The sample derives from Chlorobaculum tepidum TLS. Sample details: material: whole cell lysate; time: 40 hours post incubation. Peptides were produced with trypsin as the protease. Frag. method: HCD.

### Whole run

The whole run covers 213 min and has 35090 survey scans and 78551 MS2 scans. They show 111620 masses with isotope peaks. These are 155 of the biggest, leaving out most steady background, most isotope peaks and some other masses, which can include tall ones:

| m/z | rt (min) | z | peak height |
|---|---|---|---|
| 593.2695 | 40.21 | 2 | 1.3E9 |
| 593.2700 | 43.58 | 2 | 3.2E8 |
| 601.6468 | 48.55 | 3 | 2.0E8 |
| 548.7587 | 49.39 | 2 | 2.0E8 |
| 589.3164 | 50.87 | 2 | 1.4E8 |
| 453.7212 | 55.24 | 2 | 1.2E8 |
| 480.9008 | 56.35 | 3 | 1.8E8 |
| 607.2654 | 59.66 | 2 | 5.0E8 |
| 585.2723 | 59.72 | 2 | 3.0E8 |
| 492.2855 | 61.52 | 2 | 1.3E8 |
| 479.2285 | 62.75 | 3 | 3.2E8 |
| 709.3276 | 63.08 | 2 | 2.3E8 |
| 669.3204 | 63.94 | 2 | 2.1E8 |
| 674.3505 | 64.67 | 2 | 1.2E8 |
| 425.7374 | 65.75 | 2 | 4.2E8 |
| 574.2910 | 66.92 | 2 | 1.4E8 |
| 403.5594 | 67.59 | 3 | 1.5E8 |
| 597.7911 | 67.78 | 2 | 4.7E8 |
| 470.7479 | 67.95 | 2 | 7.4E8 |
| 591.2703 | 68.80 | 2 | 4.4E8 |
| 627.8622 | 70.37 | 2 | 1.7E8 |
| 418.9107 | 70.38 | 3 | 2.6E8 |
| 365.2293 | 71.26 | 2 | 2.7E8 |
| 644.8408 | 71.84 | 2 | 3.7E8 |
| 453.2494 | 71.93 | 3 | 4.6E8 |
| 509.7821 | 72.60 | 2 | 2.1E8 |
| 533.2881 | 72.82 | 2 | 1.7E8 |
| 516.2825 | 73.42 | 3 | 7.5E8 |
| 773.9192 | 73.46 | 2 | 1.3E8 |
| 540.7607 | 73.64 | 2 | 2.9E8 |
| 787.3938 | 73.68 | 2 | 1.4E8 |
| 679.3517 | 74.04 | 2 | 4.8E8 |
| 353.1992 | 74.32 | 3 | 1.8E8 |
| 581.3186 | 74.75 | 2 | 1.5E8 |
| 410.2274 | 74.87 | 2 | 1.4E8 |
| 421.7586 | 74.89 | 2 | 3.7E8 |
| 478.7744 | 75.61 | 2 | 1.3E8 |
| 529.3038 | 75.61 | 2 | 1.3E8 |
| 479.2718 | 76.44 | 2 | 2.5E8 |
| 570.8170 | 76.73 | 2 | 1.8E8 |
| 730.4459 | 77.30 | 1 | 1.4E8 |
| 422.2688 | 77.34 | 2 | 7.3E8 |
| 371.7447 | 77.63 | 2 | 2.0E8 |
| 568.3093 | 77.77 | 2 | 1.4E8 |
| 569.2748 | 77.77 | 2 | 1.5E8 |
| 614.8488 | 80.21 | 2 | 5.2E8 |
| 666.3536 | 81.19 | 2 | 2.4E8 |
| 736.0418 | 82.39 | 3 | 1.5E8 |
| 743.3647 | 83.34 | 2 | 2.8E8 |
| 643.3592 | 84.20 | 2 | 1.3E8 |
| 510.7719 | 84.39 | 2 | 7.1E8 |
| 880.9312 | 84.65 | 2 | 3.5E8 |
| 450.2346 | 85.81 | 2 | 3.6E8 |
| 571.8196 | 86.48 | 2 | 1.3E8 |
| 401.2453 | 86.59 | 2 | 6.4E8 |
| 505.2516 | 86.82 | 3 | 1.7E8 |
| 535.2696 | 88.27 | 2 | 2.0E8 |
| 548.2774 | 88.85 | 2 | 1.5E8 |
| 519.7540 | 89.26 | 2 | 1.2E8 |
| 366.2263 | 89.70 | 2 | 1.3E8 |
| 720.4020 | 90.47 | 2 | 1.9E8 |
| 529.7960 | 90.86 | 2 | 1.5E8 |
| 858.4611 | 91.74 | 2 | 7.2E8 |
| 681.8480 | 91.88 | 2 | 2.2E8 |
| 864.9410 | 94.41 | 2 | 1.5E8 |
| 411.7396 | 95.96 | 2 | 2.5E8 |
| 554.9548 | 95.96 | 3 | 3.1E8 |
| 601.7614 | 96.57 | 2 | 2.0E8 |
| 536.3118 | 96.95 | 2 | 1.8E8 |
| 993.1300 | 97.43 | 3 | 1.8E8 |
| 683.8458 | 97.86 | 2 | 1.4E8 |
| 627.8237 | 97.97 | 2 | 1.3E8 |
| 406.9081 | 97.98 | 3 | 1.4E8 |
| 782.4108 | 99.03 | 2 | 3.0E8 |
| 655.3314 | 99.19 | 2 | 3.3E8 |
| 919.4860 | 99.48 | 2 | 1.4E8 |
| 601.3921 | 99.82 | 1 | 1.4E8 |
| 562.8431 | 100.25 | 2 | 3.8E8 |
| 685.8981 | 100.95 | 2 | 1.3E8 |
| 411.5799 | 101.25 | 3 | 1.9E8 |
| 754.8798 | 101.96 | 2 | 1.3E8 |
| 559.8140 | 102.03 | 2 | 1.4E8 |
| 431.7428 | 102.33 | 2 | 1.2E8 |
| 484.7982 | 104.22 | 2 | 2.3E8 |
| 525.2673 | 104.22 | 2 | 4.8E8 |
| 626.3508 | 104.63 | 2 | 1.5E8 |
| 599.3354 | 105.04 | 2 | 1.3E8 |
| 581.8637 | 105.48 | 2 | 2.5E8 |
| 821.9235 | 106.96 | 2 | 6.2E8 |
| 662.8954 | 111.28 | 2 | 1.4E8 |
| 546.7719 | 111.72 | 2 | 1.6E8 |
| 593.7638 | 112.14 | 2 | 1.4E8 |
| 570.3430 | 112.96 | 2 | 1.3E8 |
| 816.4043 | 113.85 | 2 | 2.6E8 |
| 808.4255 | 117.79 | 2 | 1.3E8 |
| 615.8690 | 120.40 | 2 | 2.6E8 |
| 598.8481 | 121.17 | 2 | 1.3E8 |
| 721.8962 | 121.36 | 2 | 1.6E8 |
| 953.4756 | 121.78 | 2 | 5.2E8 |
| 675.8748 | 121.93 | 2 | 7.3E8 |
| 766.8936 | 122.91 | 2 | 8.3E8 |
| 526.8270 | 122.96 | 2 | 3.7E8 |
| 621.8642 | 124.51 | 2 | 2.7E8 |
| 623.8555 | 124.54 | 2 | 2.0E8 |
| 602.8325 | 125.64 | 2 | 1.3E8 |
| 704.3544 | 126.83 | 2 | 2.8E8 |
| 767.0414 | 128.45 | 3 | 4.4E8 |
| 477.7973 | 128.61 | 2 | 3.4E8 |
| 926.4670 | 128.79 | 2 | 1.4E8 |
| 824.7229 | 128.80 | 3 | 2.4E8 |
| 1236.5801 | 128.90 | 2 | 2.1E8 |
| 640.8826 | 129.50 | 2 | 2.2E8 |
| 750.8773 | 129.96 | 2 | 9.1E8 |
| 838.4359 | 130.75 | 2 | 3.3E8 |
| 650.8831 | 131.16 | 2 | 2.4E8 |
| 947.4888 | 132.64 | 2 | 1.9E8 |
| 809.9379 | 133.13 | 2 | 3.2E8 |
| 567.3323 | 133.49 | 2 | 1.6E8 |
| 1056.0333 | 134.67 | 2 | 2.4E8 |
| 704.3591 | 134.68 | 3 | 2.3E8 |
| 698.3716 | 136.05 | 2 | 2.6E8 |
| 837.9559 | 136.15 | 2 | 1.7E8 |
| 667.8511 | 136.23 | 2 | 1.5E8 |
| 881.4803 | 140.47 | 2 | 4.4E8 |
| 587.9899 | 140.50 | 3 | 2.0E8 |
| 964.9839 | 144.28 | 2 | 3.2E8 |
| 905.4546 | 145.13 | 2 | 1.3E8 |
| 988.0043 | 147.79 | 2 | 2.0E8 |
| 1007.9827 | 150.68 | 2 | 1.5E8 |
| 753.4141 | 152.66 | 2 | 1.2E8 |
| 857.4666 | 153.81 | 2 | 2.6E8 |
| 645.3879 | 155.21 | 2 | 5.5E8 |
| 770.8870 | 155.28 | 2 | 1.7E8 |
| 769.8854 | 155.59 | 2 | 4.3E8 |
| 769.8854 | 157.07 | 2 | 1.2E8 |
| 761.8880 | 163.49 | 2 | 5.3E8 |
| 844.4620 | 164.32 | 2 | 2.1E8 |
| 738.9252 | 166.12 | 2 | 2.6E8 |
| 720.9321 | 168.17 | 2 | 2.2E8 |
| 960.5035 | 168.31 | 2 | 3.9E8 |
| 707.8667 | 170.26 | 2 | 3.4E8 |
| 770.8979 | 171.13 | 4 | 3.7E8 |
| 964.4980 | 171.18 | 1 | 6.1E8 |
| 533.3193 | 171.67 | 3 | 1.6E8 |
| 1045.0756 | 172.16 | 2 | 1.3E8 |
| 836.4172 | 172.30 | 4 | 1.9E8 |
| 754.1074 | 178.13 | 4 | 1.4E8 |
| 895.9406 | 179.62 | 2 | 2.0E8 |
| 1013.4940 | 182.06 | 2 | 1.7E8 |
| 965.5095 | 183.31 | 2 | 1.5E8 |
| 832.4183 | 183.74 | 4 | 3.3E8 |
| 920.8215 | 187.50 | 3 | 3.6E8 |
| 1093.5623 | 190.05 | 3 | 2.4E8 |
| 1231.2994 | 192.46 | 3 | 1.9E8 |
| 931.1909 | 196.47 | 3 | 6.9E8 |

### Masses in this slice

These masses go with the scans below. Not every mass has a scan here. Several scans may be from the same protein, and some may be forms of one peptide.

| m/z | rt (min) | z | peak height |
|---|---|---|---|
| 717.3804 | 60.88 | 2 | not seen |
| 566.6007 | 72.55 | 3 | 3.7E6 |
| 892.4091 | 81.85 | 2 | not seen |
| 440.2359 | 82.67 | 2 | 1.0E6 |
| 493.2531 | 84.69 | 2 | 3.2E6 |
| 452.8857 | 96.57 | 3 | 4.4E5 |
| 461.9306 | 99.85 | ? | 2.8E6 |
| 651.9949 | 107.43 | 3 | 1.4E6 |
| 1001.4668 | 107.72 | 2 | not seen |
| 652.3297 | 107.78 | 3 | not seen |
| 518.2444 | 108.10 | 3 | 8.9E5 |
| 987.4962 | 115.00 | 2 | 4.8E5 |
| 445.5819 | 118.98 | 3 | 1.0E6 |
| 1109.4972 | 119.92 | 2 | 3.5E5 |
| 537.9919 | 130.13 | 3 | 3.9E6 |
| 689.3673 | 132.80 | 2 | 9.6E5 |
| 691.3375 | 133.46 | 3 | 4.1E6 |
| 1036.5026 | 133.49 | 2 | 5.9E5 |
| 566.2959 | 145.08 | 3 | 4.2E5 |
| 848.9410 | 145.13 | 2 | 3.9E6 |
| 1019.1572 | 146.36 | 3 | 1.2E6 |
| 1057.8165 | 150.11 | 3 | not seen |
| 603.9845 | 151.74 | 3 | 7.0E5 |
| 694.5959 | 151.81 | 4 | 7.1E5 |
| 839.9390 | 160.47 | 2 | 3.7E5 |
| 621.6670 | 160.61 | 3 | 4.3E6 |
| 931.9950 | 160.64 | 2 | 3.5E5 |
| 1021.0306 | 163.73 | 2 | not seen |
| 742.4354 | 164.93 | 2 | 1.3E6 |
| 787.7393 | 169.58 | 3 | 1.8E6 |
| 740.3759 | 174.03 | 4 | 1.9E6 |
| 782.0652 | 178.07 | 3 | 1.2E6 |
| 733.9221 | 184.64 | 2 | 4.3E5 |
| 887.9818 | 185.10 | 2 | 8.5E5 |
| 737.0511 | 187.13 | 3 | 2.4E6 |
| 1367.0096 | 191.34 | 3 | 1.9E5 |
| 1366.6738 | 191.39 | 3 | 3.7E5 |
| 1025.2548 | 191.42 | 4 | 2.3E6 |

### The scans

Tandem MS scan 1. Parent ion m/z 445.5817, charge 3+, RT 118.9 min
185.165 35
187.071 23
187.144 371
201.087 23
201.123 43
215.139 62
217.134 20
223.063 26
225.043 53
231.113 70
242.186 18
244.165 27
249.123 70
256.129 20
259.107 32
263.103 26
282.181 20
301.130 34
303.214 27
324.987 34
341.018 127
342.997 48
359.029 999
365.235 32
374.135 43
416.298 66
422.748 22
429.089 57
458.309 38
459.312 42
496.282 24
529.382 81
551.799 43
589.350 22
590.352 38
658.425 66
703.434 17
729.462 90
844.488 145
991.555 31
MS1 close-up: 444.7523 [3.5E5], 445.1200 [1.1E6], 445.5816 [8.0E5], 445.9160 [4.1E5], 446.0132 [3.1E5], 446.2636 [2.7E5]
Peaks accounted for: 303.214 = y2 | 416.298 = y3 | 529.382 = y4 | 658.425 = y5 | 729.462 = y6 | 365.235 = y6^2 | 844.488 = y7 | 422.748 = y7^2 | 991.555 = y8 | 496.282 = y8^2 | 215.139 = b2 | 551.799 = y9-18^2 | 187.144 = a2
Interpretation: TLEFDAEILKR [very strong]
Protein: Alpha-amylase family protein (CT0304, Q8KFM2)

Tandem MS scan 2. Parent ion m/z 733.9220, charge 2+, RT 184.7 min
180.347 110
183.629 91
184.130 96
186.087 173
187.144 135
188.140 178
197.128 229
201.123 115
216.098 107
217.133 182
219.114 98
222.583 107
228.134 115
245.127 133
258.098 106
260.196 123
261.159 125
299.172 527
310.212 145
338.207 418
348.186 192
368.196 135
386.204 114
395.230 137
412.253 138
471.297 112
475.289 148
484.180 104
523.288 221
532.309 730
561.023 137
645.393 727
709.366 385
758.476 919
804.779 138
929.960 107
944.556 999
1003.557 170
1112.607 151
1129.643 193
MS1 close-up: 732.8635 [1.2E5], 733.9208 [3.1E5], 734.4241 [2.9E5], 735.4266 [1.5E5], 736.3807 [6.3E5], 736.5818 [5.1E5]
Peaks accounted for: 260.196 = y2 | 475.289 = y4 | 532.309 = y5 | 645.393 = y6 | 758.476 = y7 | 944.556 = y8 | 1129.643 = y10 | 338.207 = b3 | 395.230 = b4 | 523.288 = b5 | 709.366 = b6 | 1112.607 = y10-17 | 197.128 = a2 | 310.212 = a3 | 186.087 = internal GQ | 216.098 = internal NT | 299.172 = internal IGQ | 386.204 = internal LGNT | 412.253 = internal IIGQ
Interpretation: (-17.03)-QIIGQWLLGNTLK [very strong]
Protein: Alpha-amylase family protein (CT0304, Q8KFM2)

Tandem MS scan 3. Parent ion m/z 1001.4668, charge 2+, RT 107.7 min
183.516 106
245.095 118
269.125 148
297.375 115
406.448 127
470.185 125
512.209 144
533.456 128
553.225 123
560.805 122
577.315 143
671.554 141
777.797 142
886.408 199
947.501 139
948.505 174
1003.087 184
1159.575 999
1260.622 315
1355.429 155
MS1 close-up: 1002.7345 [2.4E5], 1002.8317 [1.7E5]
Peaks accounted for: 577.315 = y5 | 947.501 = y8 | 1159.575 = y10 | 1260.622 = y11 | 886.408 = y16^2 | 269.125 = internal PGN | 470.185 = internal PDEQ | 512.209 = internal PGNNE
Interpretation: TEPGNNETPDEQLMASIR [strong]
Protein: Alpha-amylase family protein (CT0304, Q8KFM2)

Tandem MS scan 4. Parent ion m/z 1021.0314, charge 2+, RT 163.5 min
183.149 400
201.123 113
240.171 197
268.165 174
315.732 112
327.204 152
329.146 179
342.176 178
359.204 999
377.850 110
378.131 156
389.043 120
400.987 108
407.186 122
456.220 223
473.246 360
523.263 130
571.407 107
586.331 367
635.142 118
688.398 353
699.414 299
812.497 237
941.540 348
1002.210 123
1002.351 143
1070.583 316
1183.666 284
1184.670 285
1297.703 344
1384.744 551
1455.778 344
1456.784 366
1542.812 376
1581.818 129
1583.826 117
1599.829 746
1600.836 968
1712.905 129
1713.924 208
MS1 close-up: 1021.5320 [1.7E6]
Peaks accounted for: 359.204 = y3 | 473.246 = y4 | 586.331 = y5 | 699.414 = y6 | 812.497 = y7 | 941.540 = y8 | 1070.583 = y9 | 1183.666 = y10 | 1297.703 = y11 | 1384.744 = y12 | 1455.778 = y13 | 1542.812 = y14 | 1599.829 = y15 | 1712.905 = y16 | 329.146 = b4 | 342.176 = y3-17 | 456.220 = y4-17 | 1581.818 = y15-18 | 268.165 = internal GPI | 1184.670 = y10 M+1 | 1456.784 = y13 M+1 | 1600.836 = y15 M+1
Interpretation: SSGPIGSASNLEELLLNPSR [very strong]
Protein: Alpha-amylase family protein (CT0304, Q8KFM2)

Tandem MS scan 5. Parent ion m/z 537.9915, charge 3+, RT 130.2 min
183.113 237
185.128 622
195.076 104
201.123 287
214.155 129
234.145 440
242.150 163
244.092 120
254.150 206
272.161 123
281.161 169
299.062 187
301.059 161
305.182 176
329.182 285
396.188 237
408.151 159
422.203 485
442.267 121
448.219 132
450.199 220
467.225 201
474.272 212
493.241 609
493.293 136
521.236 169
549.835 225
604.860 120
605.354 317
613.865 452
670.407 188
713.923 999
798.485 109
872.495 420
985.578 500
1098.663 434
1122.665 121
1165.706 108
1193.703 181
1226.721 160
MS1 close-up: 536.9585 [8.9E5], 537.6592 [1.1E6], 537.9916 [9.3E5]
Peaks accounted for: 234.145 = y2 | 305.182 = y3 | 872.495 = y8 | 985.578 = y9 | 493.293 = y9^2 | 1098.663 = y10 | 549.835 = y10^2 | 1226.721 = y11 | 613.865 = y11^2 | 670.407 = y12^2 | 713.923 = y13^2 | 185.128 = b2 | 272.161 = b3 | 1193.703 = b11 | 201.123 = y4-17^2 | 604.860 = y11-18^2 | 605.354 = y11-17^2 | 254.150 = b3-18 | 1165.706 = a11 | 214.155 = internal LQ-28 | 242.150 = internal LQ | 329.182 = internal SLQ | 442.267 = internal LSLQ
Interpretation: ALSLQLLSRPNIASK at M+1 [strong]
Protein: Phosphoribosylformylglycinamidine synthase subunit PurL (purL, Q8KD17)

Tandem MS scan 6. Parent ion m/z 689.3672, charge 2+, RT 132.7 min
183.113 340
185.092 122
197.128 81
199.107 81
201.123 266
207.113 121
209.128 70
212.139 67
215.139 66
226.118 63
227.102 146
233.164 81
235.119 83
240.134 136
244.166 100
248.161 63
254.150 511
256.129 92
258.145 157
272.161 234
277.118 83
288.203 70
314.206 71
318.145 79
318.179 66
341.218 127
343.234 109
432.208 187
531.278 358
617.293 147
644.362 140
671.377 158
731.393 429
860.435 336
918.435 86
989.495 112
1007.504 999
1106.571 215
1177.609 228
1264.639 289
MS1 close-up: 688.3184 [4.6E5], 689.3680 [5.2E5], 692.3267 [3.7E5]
Peaks accounted for: 1106.571 = y8 | 1177.609 = y9 | 1264.639 = y10 | 201.123 = b2 | 272.161 = b3 | 183.113 = b2-18 | 254.150 = b3-18 | 244.166 = a3
Interpretation: ISAKEHFYINR [weak]
Protein: Alpha-amylase family protein (CT0304, Q8KFM2), if the peptide is right

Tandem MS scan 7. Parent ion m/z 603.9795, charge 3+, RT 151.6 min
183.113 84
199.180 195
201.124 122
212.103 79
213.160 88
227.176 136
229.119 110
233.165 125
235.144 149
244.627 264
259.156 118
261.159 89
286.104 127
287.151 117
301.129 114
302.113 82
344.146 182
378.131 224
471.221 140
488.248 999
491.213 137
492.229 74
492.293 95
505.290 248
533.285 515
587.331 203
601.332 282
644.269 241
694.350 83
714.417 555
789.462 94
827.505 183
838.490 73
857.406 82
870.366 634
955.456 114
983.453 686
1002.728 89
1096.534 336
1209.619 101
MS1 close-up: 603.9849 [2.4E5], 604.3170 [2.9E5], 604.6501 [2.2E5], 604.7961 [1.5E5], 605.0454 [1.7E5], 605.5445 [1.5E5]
Peaks accounted for: 488.248 = y4 | 244.627 = y4^2 | 601.332 = y5 | 714.417 = y6 | 827.505 = y7 | 301.129 = b2 | 644.269 = b5 | 870.366 = b7 | 983.453 = b8 | 492.229 = b8^2 | 1096.534 = b9 | 1209.619 = b10 | 471.221 = y4-17 | 955.456 = a8 | 199.180 = internal LL-28 | 201.124 = internal LD-28 | 227.176 = internal LL | 229.119 = internal LD | 344.146 = internal LDD
Interpretation: YHLDDPELLLLPTDR [strong]
Protein: Alpha-amylase family protein (CT0304, Q8KFM2)

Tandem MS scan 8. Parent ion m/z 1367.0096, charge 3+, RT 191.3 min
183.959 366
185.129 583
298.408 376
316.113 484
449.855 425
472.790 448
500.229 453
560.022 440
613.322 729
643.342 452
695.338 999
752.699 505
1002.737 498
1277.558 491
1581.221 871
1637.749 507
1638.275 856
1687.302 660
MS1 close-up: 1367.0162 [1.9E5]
Peaks accounted for: 695.338 = y7 | 1277.558 = y12 | 1581.221 = y27^2 | 1637.749 = y28^2 | 1687.302 = y29^2 | 185.129 = b2 | 613.322 = b6 | 316.113 = internal DEA
Interpretation: ALLDEAIVLIEDEDRYLFFEN(+0.98)LAQDQTTHGGTFGEK [weak]; ALLDEAIVLIEDEDRYLFFENLAQ(+0.98)DQTTHGGTFGEK [very weak]; ALLDEAIVLIEDEDRYLFFENLAQDQ(+0.98)TTHGGTFGEK [very weak]
Protein: Alpha-amylase family protein (CT0304, Q8KFM2), if the peptide is right

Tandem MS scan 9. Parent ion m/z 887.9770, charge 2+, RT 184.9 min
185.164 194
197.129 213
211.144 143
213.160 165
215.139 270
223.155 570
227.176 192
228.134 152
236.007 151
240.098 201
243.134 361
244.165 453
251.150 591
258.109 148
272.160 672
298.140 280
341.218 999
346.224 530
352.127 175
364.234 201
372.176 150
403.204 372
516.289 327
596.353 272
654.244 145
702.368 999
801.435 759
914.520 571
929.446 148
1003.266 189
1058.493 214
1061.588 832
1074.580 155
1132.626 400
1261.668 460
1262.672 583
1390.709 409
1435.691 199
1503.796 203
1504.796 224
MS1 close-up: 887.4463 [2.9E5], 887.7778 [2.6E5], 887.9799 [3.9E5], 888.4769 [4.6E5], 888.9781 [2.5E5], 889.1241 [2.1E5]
Peaks accounted for: 403.204 = y3 | 516.289 = y4 | 702.368 = y5 | 801.435 = y6 | 914.520 = y7 | 1061.588 = y8 | 1132.626 = y9 | 1261.668 = y10 | 1390.709 = y11 | 1503.796 = y12 | 272.160 = b3 | 244.165 = a3 | 185.164 = internal VL-28 | 213.160 = internal VL | 215.139 = internal LE-28 | 228.134 = internal IN | 243.134 = internal LE | 372.176 = internal LEE | 1262.672 = y10 M+1 | 1504.796 = y12 M+1
Interpretation: TAVLEEAFLVWINNR [very strong]
Protein: Alpha-amylase family protein (CT0304, Q8KFM2)

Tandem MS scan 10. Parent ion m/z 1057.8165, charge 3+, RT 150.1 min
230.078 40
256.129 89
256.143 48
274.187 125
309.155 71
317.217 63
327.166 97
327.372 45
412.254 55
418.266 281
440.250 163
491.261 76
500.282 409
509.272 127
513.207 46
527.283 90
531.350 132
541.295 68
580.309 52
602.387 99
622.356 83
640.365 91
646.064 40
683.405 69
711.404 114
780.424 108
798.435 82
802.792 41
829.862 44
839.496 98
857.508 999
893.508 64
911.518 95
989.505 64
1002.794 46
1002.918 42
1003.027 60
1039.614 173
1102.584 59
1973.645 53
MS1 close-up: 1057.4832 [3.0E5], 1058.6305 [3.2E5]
Peaks accounted for: 274.187 = y2 | 500.282 = y4 | 989.505 = y8 | 1102.584 = y9 | 1002.794 = y26^3
Interpretation: YIYHGNDGTSM(+15.99)PWNDTAQLNFLDPEVR at M+2 [weak]; YIYHGNDGTSMPW(+15.99)NDTAQLNFLDPEVR at M+2 [very weak]
Protein: Alpha-amylase family protein (CT0304, Q8KFM2), if the peptide is right

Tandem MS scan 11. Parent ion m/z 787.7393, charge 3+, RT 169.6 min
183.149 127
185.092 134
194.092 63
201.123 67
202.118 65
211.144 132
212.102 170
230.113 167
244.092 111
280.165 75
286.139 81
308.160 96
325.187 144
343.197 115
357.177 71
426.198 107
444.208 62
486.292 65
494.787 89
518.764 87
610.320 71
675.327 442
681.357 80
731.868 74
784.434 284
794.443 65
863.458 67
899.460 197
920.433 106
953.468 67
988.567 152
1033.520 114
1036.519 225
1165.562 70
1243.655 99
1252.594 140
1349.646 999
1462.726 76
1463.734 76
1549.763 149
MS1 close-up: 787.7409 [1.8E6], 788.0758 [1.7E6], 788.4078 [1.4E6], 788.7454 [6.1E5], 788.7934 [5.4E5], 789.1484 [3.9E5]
Peaks accounted for: 784.434 = y6 | 899.460 = y7 | 1036.519 = y8 | 518.764 = y8^2 | 1165.562 = y9 | 1252.594 = y10 | 1349.646 = y11 | 675.327 = y11^2 | 1549.763 = y13 | 953.468 = y17^2 | 230.113 = b2 | 343.197 = b3 | 212.102 = b2-18 | 325.187 = b3-18 | 610.320 = b6-18 | 681.357 = b7-18 | 794.443 = b8-18 | 202.118 = a2 | 183.149 = internal LP-28 | 185.092 = internal PS | 201.123 = internal LS | 211.144 = internal LP | 244.092 = internal GDA | 286.139 = internal LGD | 357.177 = internal LGDA
Interpretation: QTLLGDALSLPSEHDSYVIFR [very strong]
Protein: Alpha-amylase family protein (CT0304, Q8KFM2)

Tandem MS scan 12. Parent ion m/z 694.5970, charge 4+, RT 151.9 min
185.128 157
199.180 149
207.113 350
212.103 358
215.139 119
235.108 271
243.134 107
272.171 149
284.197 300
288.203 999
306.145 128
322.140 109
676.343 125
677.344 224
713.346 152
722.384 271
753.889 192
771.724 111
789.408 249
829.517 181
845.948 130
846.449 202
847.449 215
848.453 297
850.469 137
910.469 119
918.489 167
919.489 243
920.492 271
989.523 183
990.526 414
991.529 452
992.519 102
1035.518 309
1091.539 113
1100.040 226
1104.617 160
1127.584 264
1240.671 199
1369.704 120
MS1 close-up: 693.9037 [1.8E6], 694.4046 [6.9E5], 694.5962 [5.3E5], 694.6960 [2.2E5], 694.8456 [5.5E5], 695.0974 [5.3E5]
Peaks accounted for: 288.203 = y2 | 722.384 = y6 | 1127.584 = y10 | 1240.671 = y11 | 1369.704 = y12 | 753.889 = y13^2 | 789.408 = y14^2 | 845.948 = y15^2 | 910.469 = y16^2 | 1035.518 = y18^2 | 1100.040 = y19^2 | 212.103 = b3-18 | 185.128 = internal AL | 207.113 = internal AY-28 | 215.139 = internal LE-28 | 235.108 = internal AY | 243.134 = internal LE | 306.145 = internal AYA | 322.140 = internal SAY | 846.449 = y15^2 M+1
Interpretation: ASAYALESYEIAHELGGYKGYVDLR [very strong]
Protein: Alpha-amylase family protein (CT0304, Q8KFM2)

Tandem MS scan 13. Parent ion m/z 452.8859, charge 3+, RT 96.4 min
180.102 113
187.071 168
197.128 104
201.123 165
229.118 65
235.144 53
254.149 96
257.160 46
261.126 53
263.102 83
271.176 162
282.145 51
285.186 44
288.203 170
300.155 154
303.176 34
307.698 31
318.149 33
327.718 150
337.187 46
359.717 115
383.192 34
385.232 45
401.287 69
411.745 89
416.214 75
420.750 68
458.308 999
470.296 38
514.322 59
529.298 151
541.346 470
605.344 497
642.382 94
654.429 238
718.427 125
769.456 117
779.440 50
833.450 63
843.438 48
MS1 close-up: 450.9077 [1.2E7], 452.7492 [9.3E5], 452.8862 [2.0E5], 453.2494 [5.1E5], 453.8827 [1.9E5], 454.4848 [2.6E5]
Peaks accounted for: 235.144 = a2
Interpretation: VYNSAFM(+15.99)HMLK [weak]; VYNSAFMHM(+15.99)LK [very weak]
Protein: Alpha-amylase family protein (CT0304, Q8KFM2), if the peptide is right
Likely interfering peptide: ADLM(+15.99)GIIR [z=2] - 187.071 = b2 | 288.203 = y2 | 300.155 = b3 | 401.287 = y3 | 458.308 = y4 | 605.344 = y5 | 718.427 = y6 | 833.450 = y7

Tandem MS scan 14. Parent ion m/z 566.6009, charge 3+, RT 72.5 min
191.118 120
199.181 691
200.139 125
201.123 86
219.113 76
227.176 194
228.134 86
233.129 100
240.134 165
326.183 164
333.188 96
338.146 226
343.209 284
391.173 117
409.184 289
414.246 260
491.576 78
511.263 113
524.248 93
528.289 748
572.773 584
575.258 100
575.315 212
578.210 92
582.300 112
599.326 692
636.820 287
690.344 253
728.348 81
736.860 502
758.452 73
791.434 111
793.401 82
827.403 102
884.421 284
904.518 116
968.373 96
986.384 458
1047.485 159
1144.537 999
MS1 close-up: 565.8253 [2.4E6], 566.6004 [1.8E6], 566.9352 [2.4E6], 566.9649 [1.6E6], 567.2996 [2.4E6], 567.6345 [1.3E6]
Peaks accounted for: 343.209 = y3 | 414.246 = y4 | 528.289 = y5 | 599.326 = y6 | 338.146 = b3 | 409.184 = b4 | 986.384 = b9 | 326.183 = y3-17 | 511.263 = y5-17 | 582.300 = y6-17 | 391.173 = b4-18 | 575.258 = b6-18 | 968.373 = b9-18 | 240.134 = internal APA | 578.210 = internal PSYDD
Interpretation: EAHAPSYDDLANAPAR [strong]
Protein: Alpha-amylase family protein (CT0304, Q8KFM2)

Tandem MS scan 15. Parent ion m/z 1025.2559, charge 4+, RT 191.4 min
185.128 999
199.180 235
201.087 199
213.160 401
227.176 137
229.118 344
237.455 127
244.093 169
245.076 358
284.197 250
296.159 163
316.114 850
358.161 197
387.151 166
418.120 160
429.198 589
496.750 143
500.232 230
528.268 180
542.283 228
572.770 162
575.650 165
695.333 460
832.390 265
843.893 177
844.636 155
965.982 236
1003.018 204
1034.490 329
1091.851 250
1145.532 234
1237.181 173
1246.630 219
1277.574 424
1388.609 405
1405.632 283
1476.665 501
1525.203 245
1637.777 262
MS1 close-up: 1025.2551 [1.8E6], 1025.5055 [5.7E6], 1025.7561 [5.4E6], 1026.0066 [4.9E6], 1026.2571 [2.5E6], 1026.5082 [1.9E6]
Peaks accounted for: 695.333 = y7 | 832.390 = y8 | 1034.490 = y10 | 1277.574 = y12 | 1405.632 = y13 | 1476.665 = y14 | 1091.851 = y28^3 | 185.128 = b2 | 542.283 = b5 | 1145.532 = y11-17 | 572.770 = y11-18^2 | 1388.609 = y13-17 | 843.893 = y16-17^2 | 1246.630 = b21-17^2 | 199.180 = internal LL-28 | 201.087 = internal EA | 213.160 = internal IV | 227.176 = internal LL | 229.118 = internal LD | 244.093 = internal EN | 245.076 = internal DE | 284.197 = internal AIV | 316.114 = internal DEA | 358.161 = internal LDE | 429.198 = internal LDEA
Interpretation: ALLDEAIVLIEDEDRYLFFENLAQDQTTHGGTFGEK [strong]
Protein: Alpha-amylase family protein (CT0304, Q8KFM2)

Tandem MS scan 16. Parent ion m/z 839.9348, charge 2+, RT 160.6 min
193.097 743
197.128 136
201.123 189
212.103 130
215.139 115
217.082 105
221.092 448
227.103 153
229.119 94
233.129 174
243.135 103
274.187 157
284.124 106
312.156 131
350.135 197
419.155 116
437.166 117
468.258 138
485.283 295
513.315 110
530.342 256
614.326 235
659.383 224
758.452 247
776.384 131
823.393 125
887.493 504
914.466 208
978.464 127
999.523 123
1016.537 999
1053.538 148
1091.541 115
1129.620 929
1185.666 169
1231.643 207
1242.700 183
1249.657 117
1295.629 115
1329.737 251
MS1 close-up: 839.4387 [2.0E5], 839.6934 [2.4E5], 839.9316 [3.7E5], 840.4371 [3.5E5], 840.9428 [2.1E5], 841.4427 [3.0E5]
Peaks accounted for: 530.342 = y4 | 659.383 = y5 | 758.452 = y6 | 887.493 = y7 | 1016.537 = y8 | 1129.620 = y9 | 1242.700 = y10 | 1329.737 = y11 | 221.092 = b2 | 350.135 = b3 | 437.166 = b4 | 513.315 = y4-17 | 419.155 = b4-18 | 193.097 = a2 | 201.123 = internal SL | 215.139 = internal LE-28 | 217.082 = internal ES | 229.119 = internal EV | 243.135 = internal LE
Interpretation: GYESLLEEVENIKR [very strong]
Protein: Alpha-amylase family protein (CT0304, Q8KFM2)

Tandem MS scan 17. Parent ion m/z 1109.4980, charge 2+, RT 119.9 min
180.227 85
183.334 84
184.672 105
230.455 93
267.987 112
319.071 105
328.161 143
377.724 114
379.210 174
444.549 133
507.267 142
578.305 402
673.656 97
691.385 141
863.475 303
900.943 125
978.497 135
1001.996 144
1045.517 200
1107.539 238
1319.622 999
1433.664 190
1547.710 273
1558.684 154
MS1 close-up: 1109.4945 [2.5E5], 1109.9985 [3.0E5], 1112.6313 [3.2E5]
Peaks accounted for: 379.210 = y3 | 507.267 = y4 | 578.305 = y5 | 691.385 = y6 | 863.475 = y8 | 978.497 = y9 | 1107.539 = y10 | 1319.622 = y12 | 1433.664 = y13 | 1547.710 = y14
Interpretation: YVNFM(+15.99)NNPDEDTAIAQFGR [very strong]
Protein: Alpha-amylase family protein (CT0304, Q8KFM2)

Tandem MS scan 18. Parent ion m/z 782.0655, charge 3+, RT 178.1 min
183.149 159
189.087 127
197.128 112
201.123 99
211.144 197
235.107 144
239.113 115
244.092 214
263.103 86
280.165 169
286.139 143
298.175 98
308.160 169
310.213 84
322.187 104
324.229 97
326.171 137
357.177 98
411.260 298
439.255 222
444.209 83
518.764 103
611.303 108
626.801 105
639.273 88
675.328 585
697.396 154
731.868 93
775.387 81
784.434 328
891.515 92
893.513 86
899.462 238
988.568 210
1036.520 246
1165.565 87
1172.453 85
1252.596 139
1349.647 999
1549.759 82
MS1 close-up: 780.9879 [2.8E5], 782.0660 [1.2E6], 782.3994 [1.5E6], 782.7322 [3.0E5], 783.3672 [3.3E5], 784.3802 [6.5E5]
Compared with scan 11, the neutral mass is about 17.02 Da lighter. Shared peaks include scan 11's y7, y8, y8^2, y9, y10, y11, y11^2 and y13. Moved by the same mass: that scan's b3 to 326.171.
Peaks accounted for: 322.187 = y2 | 697.396 = y5 | 784.434 = y6 | 899.462 = y7 | 1036.520 = y8 | 518.764 = y8^2 | 1165.565 = y9 | 1252.596 = y10 | 626.801 = y10^2 | 1349.647 = y11 | 675.328 = y11^2 | 731.868 = y12^2 | 1549.759 = y13 | 775.387 = y13^2 | 326.171 = b3 | 439.255 = b4 | 611.303 = b6 | 308.160 = b3-18 | 298.175 = a3 | 411.260 = a4 | 183.149 = internal LP-28 | 201.123 = internal LS | 211.144 = internal LP | 244.092 = internal GDA | 286.139 = internal LGD | 357.177 = internal LGDA
Interpretation: (-17.03)-QTLLGDALSLPSEHDSYVIFR [very strong]
Protein: Alpha-amylase family protein (CT0304, Q8KFM2)

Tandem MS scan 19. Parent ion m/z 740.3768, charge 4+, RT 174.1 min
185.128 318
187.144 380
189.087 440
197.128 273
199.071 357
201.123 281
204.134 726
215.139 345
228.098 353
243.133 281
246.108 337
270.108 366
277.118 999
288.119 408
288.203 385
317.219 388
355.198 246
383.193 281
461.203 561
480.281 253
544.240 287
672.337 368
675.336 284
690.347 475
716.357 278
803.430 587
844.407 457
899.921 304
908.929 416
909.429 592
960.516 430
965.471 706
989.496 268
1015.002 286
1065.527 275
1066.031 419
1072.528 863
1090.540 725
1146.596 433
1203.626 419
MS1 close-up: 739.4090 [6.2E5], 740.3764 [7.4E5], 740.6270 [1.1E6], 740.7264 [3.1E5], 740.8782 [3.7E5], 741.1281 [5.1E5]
Peaks accounted for: 204.134 = y2 | 317.219 = y3 | 480.281 = y4 | 960.516 = y8 | 1146.596 = y9 | 844.407 = y14^2 | 908.929 = y15^2 | 965.471 = y16^2 | 1015.002 = y17^2 | 1065.527 = y18^2 | 189.087 = b2 | 246.108 = b3 | 716.357 = b8 | 899.921 = y15-18^2 | 228.098 = b3-18 | 461.203 = internal HWH | 909.429 = y15^2 M+1 | 1066.031 = y18^2 M+1
Interpretation: TSGLQSAALTVLESETSHWHTIEYLGK [very strong]
Protein: Alpha-amylase family protein (CT0304, Q8KFM2)

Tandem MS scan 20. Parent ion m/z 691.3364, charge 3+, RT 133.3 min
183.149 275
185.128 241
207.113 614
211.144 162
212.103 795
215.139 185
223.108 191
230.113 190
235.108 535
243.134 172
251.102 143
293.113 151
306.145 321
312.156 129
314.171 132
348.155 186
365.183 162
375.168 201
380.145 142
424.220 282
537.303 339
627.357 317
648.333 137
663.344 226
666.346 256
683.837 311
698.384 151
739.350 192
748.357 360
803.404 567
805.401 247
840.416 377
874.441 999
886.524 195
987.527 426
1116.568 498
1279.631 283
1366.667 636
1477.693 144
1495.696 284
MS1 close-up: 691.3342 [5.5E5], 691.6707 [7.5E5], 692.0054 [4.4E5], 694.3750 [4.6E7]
Relative to scan 12, the neutral mass is about 703.37 Da lighter. Moved by the same mass, divided by the ion's charge: that scan's y10 to 424.220 (y4 here), y11 to 537.303 (y5 here), y12 to 666.346 (y6 here), y18^2 to 683.837 (y12^2 here), y19^2 to 748.357 (y13^2 here).
Peaks accounted for: 424.220 = y4 | 537.303 = y5 | 666.346 = y6 | 803.404 = y7 | 874.441 = y8 | 987.527 = y9 | 1116.568 = y10 | 1279.631 = y11 | 1366.667 = y12 | 683.837 = y12^2 | 1495.696 = y13 | 748.357 = y13^2 | 840.416 = y15^2 | 230.113 = b3 | 648.333 = y6-18 | 1477.693 = y13-18 | 739.350 = y13-18^2 | 212.103 = b3-18 | 375.168 = b4-18 | 185.128 = internal AL | 207.113 = internal AY-28 | 215.139 = internal LE-28 | 223.108 = internal SY-28 | 235.108 = internal AY | 243.134 = internal LE | 251.102 = internal SY | 293.113 = internal YE | 306.145 = internal AYA | 314.171 = internal ALE | 380.145 = internal ESY
Interpretation: ASAYALESYEIAHELGGYK [very strong]
Protein: Alpha-amylase family protein (CT0304, Q8KFM2)

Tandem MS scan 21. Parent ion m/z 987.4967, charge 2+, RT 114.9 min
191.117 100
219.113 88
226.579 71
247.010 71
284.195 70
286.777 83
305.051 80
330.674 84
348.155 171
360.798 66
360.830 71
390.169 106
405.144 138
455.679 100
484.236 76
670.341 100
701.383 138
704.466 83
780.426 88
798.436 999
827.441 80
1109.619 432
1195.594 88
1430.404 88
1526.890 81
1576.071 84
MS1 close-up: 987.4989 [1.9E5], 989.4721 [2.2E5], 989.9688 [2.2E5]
Peaks accounted for: 701.383 = y7 | 798.436 = y8 | 1109.619 = y11 | 219.113 = b2 | 348.155 = b3 | 780.426 = y8-18 | 191.117 = a2 | 390.169 = internal EIM(+15.99) | 405.144 = internal M(+15.99)EQ
Interpretation: FAEIM(+15.99)EQPLTPPSGIAEK [strong]
Protein: Alpha-amylase family protein (CT0304, Q8KFM2)

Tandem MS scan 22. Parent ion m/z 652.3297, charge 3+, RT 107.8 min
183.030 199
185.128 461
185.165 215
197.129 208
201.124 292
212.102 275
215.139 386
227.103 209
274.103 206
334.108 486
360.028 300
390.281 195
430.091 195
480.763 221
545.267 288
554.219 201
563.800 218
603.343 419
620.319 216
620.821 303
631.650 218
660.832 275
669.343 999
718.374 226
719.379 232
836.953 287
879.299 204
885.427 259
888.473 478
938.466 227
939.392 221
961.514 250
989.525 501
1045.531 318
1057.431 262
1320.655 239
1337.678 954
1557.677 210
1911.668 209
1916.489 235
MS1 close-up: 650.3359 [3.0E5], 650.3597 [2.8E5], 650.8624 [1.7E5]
Peaks accounted for: 603.343 = y5 | 718.374 = y6 | 888.473 = y8 | 989.525 = y9 | 563.800 = y10^2 | 620.821 = y11^2 | 1337.678 = y12 | 669.343 = y12^2 | 885.427 = y16^2 | 185.128 = b2 | 1320.655 = y12-17 | 660.832 = y12-17^2 | 197.129 = internal VP | 212.102 = internal PN | 274.103 = internal ASD | 334.108 = internal SDM | 620.319 = internal PNHTGI | 719.379 = y6 M+1
Interpretation: LASDMVPNHTGIDSELVR at M+1 [strong]
Protein: Alpha-amylase family protein (CT0304, Q8KFM2)

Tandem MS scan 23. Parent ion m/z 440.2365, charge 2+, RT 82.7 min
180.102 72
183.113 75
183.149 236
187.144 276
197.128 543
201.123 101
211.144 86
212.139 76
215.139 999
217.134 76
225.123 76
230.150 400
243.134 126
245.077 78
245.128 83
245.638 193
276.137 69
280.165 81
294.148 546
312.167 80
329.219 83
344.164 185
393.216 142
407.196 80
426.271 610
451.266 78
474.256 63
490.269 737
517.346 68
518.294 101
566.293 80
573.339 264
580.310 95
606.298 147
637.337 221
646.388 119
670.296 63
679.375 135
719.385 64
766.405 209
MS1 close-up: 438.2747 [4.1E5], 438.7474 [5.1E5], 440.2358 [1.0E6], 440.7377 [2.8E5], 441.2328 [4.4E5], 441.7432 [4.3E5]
Peaks accounted for: 294.148 = y2 | 393.216 = y3 | 490.269 = y4 | 245.638 = y4^2 | 637.337 = y5 | 243.134 = b2 | 230.150 = y2-64 | 276.137 = y2-18 | 329.219 = y3-64 | 426.271 = y4-64 | 573.339 = y5-64 | 225.123 = b2-18 | 215.139 = a2 | 344.164 = internal PVM(+15.99)
Interpretation: EIFPVM(+15.99)K [very strong]
Protein: Alpha-amylase family protein (CT0304, Q8KFM2)

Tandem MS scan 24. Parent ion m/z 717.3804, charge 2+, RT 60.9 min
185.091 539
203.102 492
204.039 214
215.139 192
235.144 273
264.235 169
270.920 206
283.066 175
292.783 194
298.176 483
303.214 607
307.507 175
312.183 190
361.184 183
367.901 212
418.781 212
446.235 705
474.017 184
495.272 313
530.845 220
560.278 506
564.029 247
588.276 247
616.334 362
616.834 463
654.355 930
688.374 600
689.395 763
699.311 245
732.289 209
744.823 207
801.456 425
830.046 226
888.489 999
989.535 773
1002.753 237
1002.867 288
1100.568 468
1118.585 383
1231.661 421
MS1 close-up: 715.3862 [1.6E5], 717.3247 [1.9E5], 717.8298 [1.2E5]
Peaks accounted for: 446.235 = y4 | 560.278 = y5 | 688.374 = y6 | 801.456 = y7 | 888.489 = y8 | 989.535 = y9 | 495.272 = y9^2 | 1118.585 = y10 | 1231.661 = y11 | 616.334 = y11^2 | 203.102 = b2 | 1100.568 = y10-18 | 185.091 = b2-18 | 298.176 = b3-18 | 215.139 = internal TL | 616.834 = y11^2 M+1
Interpretation: TTLETSLKNPSSR [very strong]
Protein: Alpha-amylase family protein (CT0304, Q8KFM2)

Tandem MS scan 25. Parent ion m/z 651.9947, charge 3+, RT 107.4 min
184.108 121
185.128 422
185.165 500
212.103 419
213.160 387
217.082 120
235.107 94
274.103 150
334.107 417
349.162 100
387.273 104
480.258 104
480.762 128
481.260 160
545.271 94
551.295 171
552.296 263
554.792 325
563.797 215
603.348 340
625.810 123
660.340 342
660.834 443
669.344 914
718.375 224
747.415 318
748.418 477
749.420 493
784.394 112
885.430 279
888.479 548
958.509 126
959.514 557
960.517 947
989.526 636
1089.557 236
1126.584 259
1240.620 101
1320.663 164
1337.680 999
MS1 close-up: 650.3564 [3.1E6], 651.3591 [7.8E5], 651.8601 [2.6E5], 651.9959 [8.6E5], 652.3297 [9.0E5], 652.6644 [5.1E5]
Peaks accounted for: 387.273 = y3 | 603.348 = y5 | 718.375 = y6 | 888.479 = y8 | 989.526 = y9 | 1126.584 = y10 | 563.797 = y10^2 | 1240.620 = y11 | 1337.680 = y12 | 669.344 = y12^2 | 784.394 = y14^2 | 885.430 = y16^2 | 185.128 = b2 | 554.792 = y10-18^2 | 1320.663 = y12-17 | 660.340 = y12-18^2 | 660.834 = y12-17^2 | 184.108 = internal PN-28 | 185.165 = internal LV-28 | 212.103 = internal PN | 213.160 = internal LV | 217.082 = internal SE | 274.103 = internal ASD | 334.107 = internal SDM | 349.162 = internal PNH
Interpretation: LASDMVPNHTGIDSELVR [very strong]
Protein: Alpha-amylase family protein (CT0304, Q8KFM2)

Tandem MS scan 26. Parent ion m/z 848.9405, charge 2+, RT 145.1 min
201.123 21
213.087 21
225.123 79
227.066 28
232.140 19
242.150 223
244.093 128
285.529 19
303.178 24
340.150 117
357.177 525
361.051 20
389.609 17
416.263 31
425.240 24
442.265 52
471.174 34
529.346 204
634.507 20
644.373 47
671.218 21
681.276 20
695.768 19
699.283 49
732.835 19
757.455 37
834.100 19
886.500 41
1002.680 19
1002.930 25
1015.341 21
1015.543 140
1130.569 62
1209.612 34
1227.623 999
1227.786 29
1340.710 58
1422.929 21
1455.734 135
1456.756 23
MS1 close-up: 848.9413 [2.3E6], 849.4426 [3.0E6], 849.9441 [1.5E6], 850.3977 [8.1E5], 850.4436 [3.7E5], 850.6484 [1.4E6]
Peaks accounted for: 232.140 = y2 | 303.178 = y3 | 416.263 = y4 | 529.346 = y5 | 644.373 = y6 | 757.455 = y7 | 886.500 = y8 | 1015.543 = y9 | 1130.569 = y10 | 1227.623 = y11 | 1340.710 = y12 | 1455.734 = y13 | 242.150 = b2 | 357.177 = b3 | 1209.612 = y11-18 | 225.123 = b2-17 | 340.150 = b3-17 | 213.087 = internal PD | 244.093 = internal QD | 471.174 = internal PDEE | 699.283 = internal PDEELD
Interpretation: LQDIPDEELDLLAGR [very strong]
Protein: Alpha-amylase family protein (CT0304, Q8KFM2)

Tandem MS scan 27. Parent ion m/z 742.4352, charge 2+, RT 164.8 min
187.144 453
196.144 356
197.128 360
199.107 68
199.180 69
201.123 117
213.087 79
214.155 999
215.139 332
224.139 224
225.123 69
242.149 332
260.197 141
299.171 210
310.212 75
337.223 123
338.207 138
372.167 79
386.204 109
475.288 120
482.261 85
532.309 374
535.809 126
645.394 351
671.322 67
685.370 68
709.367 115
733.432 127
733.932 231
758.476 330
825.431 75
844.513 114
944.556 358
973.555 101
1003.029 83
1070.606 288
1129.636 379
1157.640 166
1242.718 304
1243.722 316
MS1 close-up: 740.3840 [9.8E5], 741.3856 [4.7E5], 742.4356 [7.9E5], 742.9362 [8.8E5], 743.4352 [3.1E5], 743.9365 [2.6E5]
Against scan 2, this peptide measures about 17.03 Da heavier. The peaks in common include that scan's y2, y4, y5, y6, y7, y8 and y10.
Peaks accounted for: 260.197 = y2 | 475.288 = y4 | 532.309 = y5 | 645.394 = y6 | 758.476 = y7 | 944.556 = y8 | 1129.636 = y10 | 1242.718 = y11 | 242.149 = b2 | 224.139 = b2-18 | 225.123 = b2-17 | 337.223 = b3-18 | 338.207 = b3-17 | 709.367 = b6-17 | 214.155 = a2 | 733.432 = prec-18^2 | 299.171 = internal IGQ | 372.167 = internal GQW | 386.204 = internal LGNT | 1243.722 = y11 M+1
Interpretation: QIIGQWLLGNTLK [very strong]
Protein: Alpha-amylase family protein (CT0304, Q8KFM2)
Likely interfering peptide: TLLSPEGVVTELVK [z=2] - 215.139 = b2 | 844.513 = y8 | 973.555 = y9 | 1070.606 = y10 | 1157.640 = y11

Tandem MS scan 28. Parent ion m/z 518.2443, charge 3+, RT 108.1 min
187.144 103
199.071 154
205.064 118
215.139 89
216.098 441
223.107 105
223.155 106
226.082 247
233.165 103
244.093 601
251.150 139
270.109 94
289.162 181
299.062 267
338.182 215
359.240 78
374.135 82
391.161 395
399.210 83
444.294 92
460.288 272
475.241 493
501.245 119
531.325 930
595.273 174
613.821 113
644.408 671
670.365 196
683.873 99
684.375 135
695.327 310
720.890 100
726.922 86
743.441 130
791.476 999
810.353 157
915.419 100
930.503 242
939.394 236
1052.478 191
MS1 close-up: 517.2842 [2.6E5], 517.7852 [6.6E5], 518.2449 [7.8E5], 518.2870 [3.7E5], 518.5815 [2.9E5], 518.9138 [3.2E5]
Peaks accounted for: 289.162 = y2 | 475.241 = y3 | 695.327 = y5 | 810.353 = y6 | 939.394 = y7 | 1052.478 = y8 | 595.273 = y9^2 | 501.245 = b4 | 915.419 = b8 | 223.107 = a2 | 338.182 = internal SIH
Interpretation: YSIHIEDGYWNR [very strong]
Protein: Alpha-amylase family protein (CT0304, Q8KFM2)
Likely interfering peptide: NEFLATIAR [z=2] - 244.093 = b2 | 359.240 = y3 | 391.161 = b3 | 460.288 = y4 | 531.325 = y5 | 644.408 = y6 | 791.476 = y7

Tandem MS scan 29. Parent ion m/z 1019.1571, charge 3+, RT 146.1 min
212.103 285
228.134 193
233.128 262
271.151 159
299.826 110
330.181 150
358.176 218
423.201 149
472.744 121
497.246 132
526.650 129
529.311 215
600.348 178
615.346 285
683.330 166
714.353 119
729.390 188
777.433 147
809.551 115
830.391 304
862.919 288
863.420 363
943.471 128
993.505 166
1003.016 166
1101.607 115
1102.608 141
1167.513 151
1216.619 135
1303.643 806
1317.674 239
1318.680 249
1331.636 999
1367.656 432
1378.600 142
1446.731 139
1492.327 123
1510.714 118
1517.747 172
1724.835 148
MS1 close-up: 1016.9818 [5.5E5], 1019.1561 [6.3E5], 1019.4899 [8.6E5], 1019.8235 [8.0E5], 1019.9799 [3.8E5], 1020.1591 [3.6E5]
Peaks accounted for: 615.346 = y6 | 729.390 = y7 | 993.505 = y9 | 1367.656 = y12 | 1724.835 = y15 | 862.919 = y15^2 | 271.151 = b2 | 497.246 = b4 | 683.330 = b5 | 830.391 = b6 | 943.471 = b7 | 1331.636 = b11 | 1303.643 = a11 | 358.176 = internal PPY | 863.420 = y15^2 M+1
Interpretation: NRPEWFLSTAEPPYPNYTYNGPNLSK [strong]
Protein: Alpha-amylase family protein (CT0304, Q8KFM2)

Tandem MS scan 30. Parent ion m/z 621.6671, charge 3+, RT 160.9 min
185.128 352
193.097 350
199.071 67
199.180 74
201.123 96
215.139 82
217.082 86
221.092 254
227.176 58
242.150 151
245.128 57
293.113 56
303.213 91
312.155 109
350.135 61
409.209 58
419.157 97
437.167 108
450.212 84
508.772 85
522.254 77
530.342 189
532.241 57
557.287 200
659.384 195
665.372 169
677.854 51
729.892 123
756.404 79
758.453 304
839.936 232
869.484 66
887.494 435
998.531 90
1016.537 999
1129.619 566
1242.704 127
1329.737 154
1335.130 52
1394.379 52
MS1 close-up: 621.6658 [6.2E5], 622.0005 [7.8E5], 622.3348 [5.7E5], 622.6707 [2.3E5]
Against scan 16, the neutral mass is about 184.12 Da heavier. The peaks in common include that scan's y4, y5, y6, y7, y8, y9, y10 and y11.
Peaks accounted for: 303.213 = y2 | 530.342 = y4 | 659.384 = y5 | 758.453 = y6 | 887.494 = y7 | 1016.537 = y8 | 508.772 = y8^2 | 1129.619 = y9 | 1242.704 = y10 | 1329.737 = y11 | 665.372 = y11^2 | 729.892 = y12^2 | 839.936 = y14^2 | 185.128 = b2 | 242.150 = b3 | 869.484 = y7-18 | 998.531 = y8-18 | 193.097 = internal GY-28 | 199.071 = internal ES-18 | 199.180 = internal LL-28 | 201.123 = internal SL | 217.082 = internal ES | 221.092 = internal GY | 227.176 = internal LL | 293.113 = internal YE | 350.135 = internal GYE | 437.167 = internal GYES
Interpretation: ALGYESLLEEVENIKR [very strong]
Protein: Alpha-amylase family protein (CT0304, Q8KFM2)

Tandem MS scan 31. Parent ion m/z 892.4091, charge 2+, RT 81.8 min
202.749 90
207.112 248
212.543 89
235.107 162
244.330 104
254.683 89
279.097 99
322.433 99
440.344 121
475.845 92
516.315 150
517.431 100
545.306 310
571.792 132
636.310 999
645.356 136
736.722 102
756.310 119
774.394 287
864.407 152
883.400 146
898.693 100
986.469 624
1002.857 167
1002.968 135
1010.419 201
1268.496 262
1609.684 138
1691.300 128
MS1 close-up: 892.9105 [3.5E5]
Peaks accounted for: 516.315 = y4 | 645.356 = y5 | 774.394 = y6 | 986.469 = y8 | 571.792 = y9^2 | 636.310 = y10^2 | 235.107 = b2 | 1010.419 = b8 | 1268.496 = b10 | 1609.684 = b13 | 207.112 = a2 | 883.400 = prec-18^2 | 279.097 = internal YD
Interpretation: AYYDERPDEELVER [very strong]
Protein: Alpha-amylase family protein (CT0304, Q8KFM2)

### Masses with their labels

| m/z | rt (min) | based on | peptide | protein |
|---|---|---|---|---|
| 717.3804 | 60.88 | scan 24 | TTLETSLKNPSSR | Alpha-amylase family protein (Q8KFM2) |
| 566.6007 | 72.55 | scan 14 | EAHAPSYDDLANAPAR | Alpha-amylase family protein (Q8KFM2) |
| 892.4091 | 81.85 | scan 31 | AYYDERPDEELVER | Alpha-amylase family protein (Q8KFM2) |
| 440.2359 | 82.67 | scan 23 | EIFPVM(+15.99)K | Alpha-amylase family protein (Q8KFM2) |
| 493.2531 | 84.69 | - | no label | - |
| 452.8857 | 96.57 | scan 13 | VYNSAFM(+15.99)HMLK (only a guess) | Alpha-amylase family protein (Q8KFM2), if the peptide is right |
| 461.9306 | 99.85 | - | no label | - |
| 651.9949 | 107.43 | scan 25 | LASDMVPNHTGIDSELVR | Alpha-amylase family protein (Q8KFM2) |
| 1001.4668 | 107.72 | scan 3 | TEPGNNETPDEQLMASIR | Alpha-amylase family protein (Q8KFM2) |
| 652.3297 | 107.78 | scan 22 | LASDMVPNHTGIDSELVR at M+1 | Alpha-amylase family protein (Q8KFM2) |
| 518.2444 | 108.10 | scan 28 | YSIHIEDGYWNR | Alpha-amylase family protein (Q8KFM2) |
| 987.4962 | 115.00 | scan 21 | FAEIM(+15.99)EQPLTPPSGIAEK | Alpha-amylase family protein (Q8KFM2) |
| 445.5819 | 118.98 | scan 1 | TLEFDAEILKR | Alpha-amylase family protein (Q8KFM2) |
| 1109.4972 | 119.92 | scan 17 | YVNFM(+15.99)NNPDEDTAIAQFGR | Alpha-amylase family protein (Q8KFM2) |
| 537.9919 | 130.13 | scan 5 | ALSLQLLSRPNIASK at M+1 | purL |
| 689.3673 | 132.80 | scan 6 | ISAKEHFYINR (only a guess) | Alpha-amylase family protein (Q8KFM2), if the peptide is right |
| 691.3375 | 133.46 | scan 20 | ASAYALESYEIAHELGGYK | Alpha-amylase family protein (Q8KFM2) |
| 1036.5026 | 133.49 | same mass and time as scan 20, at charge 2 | ASAYALESYEIAHELGGYK | Alpha-amylase family protein (Q8KFM2) |
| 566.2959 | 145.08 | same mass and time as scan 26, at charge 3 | LQDIPDEELDLLAGR | Alpha-amylase family protein (Q8KFM2) |
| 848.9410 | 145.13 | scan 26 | LQDIPDEELDLLAGR | Alpha-amylase family protein (Q8KFM2) |
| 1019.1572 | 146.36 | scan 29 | NRPEWFLSTAEPPYPNYTYNGPNLSK | Alpha-amylase family protein (Q8KFM2) |
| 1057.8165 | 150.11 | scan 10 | YIYHGNDGTSM(+15.99)PWNDTAQLNFLDPEVR at M+2 (only a guess) | Alpha-amylase family protein (Q8KFM2), if the peptide is right |
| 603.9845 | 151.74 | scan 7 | YHLDDPELLLLPTDR | Alpha-amylase family protein (Q8KFM2) |
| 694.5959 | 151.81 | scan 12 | ASAYALESYEIAHELGGYKGYVDLR | Alpha-amylase family protein (Q8KFM2) |
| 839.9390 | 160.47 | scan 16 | GYESLLEEVENIKR | Alpha-amylase family protein (Q8KFM2) |
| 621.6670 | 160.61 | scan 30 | ALGYESLLEEVENIKR | Alpha-amylase family protein (Q8KFM2) |
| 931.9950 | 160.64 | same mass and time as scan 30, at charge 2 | ALGYESLLEEVENIKR | Alpha-amylase family protein (Q8KFM2) |
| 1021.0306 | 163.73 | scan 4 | SSGPIGSASNLEELLLNPSR | Alpha-amylase family protein (Q8KFM2) |
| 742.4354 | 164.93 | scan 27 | QIIGQWLLGNTLK | Alpha-amylase family protein (Q8KFM2) |
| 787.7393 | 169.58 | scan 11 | QTLLGDALSLPSEHDSYVIFR | Alpha-amylase family protein (Q8KFM2) |
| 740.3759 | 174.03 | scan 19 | TSGLQSAALTVLESETSHWHTIEYLGK | Alpha-amylase family protein (Q8KFM2) |
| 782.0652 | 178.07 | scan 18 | (-17.03)-QTLLGDALSLPSEHDSYVIFR | Alpha-amylase family protein (Q8KFM2) |
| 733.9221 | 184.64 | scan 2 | (-17.03)-QIIGQWLLGNTLK | Alpha-amylase family protein (Q8KFM2) |
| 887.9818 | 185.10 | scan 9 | TAVLEEAFLVWINNR | Alpha-amylase family protein (Q8KFM2) |
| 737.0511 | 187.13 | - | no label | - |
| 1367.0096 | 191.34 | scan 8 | ALLDEAIVLIEDEDRYLFFEN(+0.98)LAQDQTTHGGTFGEK (only a guess) | Alpha-amylase family protein (Q8KFM2), if the peptide is right |
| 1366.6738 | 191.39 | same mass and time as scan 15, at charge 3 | ALLDEAIVLIEDEDRYLFFENLAQDQTTHGGTFGEK | Alpha-amylase family protein (Q8KFM2) |
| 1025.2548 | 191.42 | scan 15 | ALLDEAIVLIEDEDRYLFFENLAQDQTTHGGTFGEK | Alpha-amylase family protein (Q8KFM2) |

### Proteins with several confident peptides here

- Scans 1, 2, 3, 4, 7, 9, 11, 12, 14, 15, 16, 17, 18, 19, 20, 21, 22, 23, 24, 25, 26, 27, 28, 29, 30 and 31: 23 peptides of Alpha-amylase family protein (CT0304, Q8KFM2). These scans cover residues 23-37, 88-114, 129-156, 191-210, 238-289, 325-339, 370-394, 404-447, 451-462, 634-663, 702-715, 719-725, 793-813, 930-947, 955-970, 1011-1023 and 1053-1070 of its 1156 residues. Scans 6, 8, 10 and 13 may belong here too.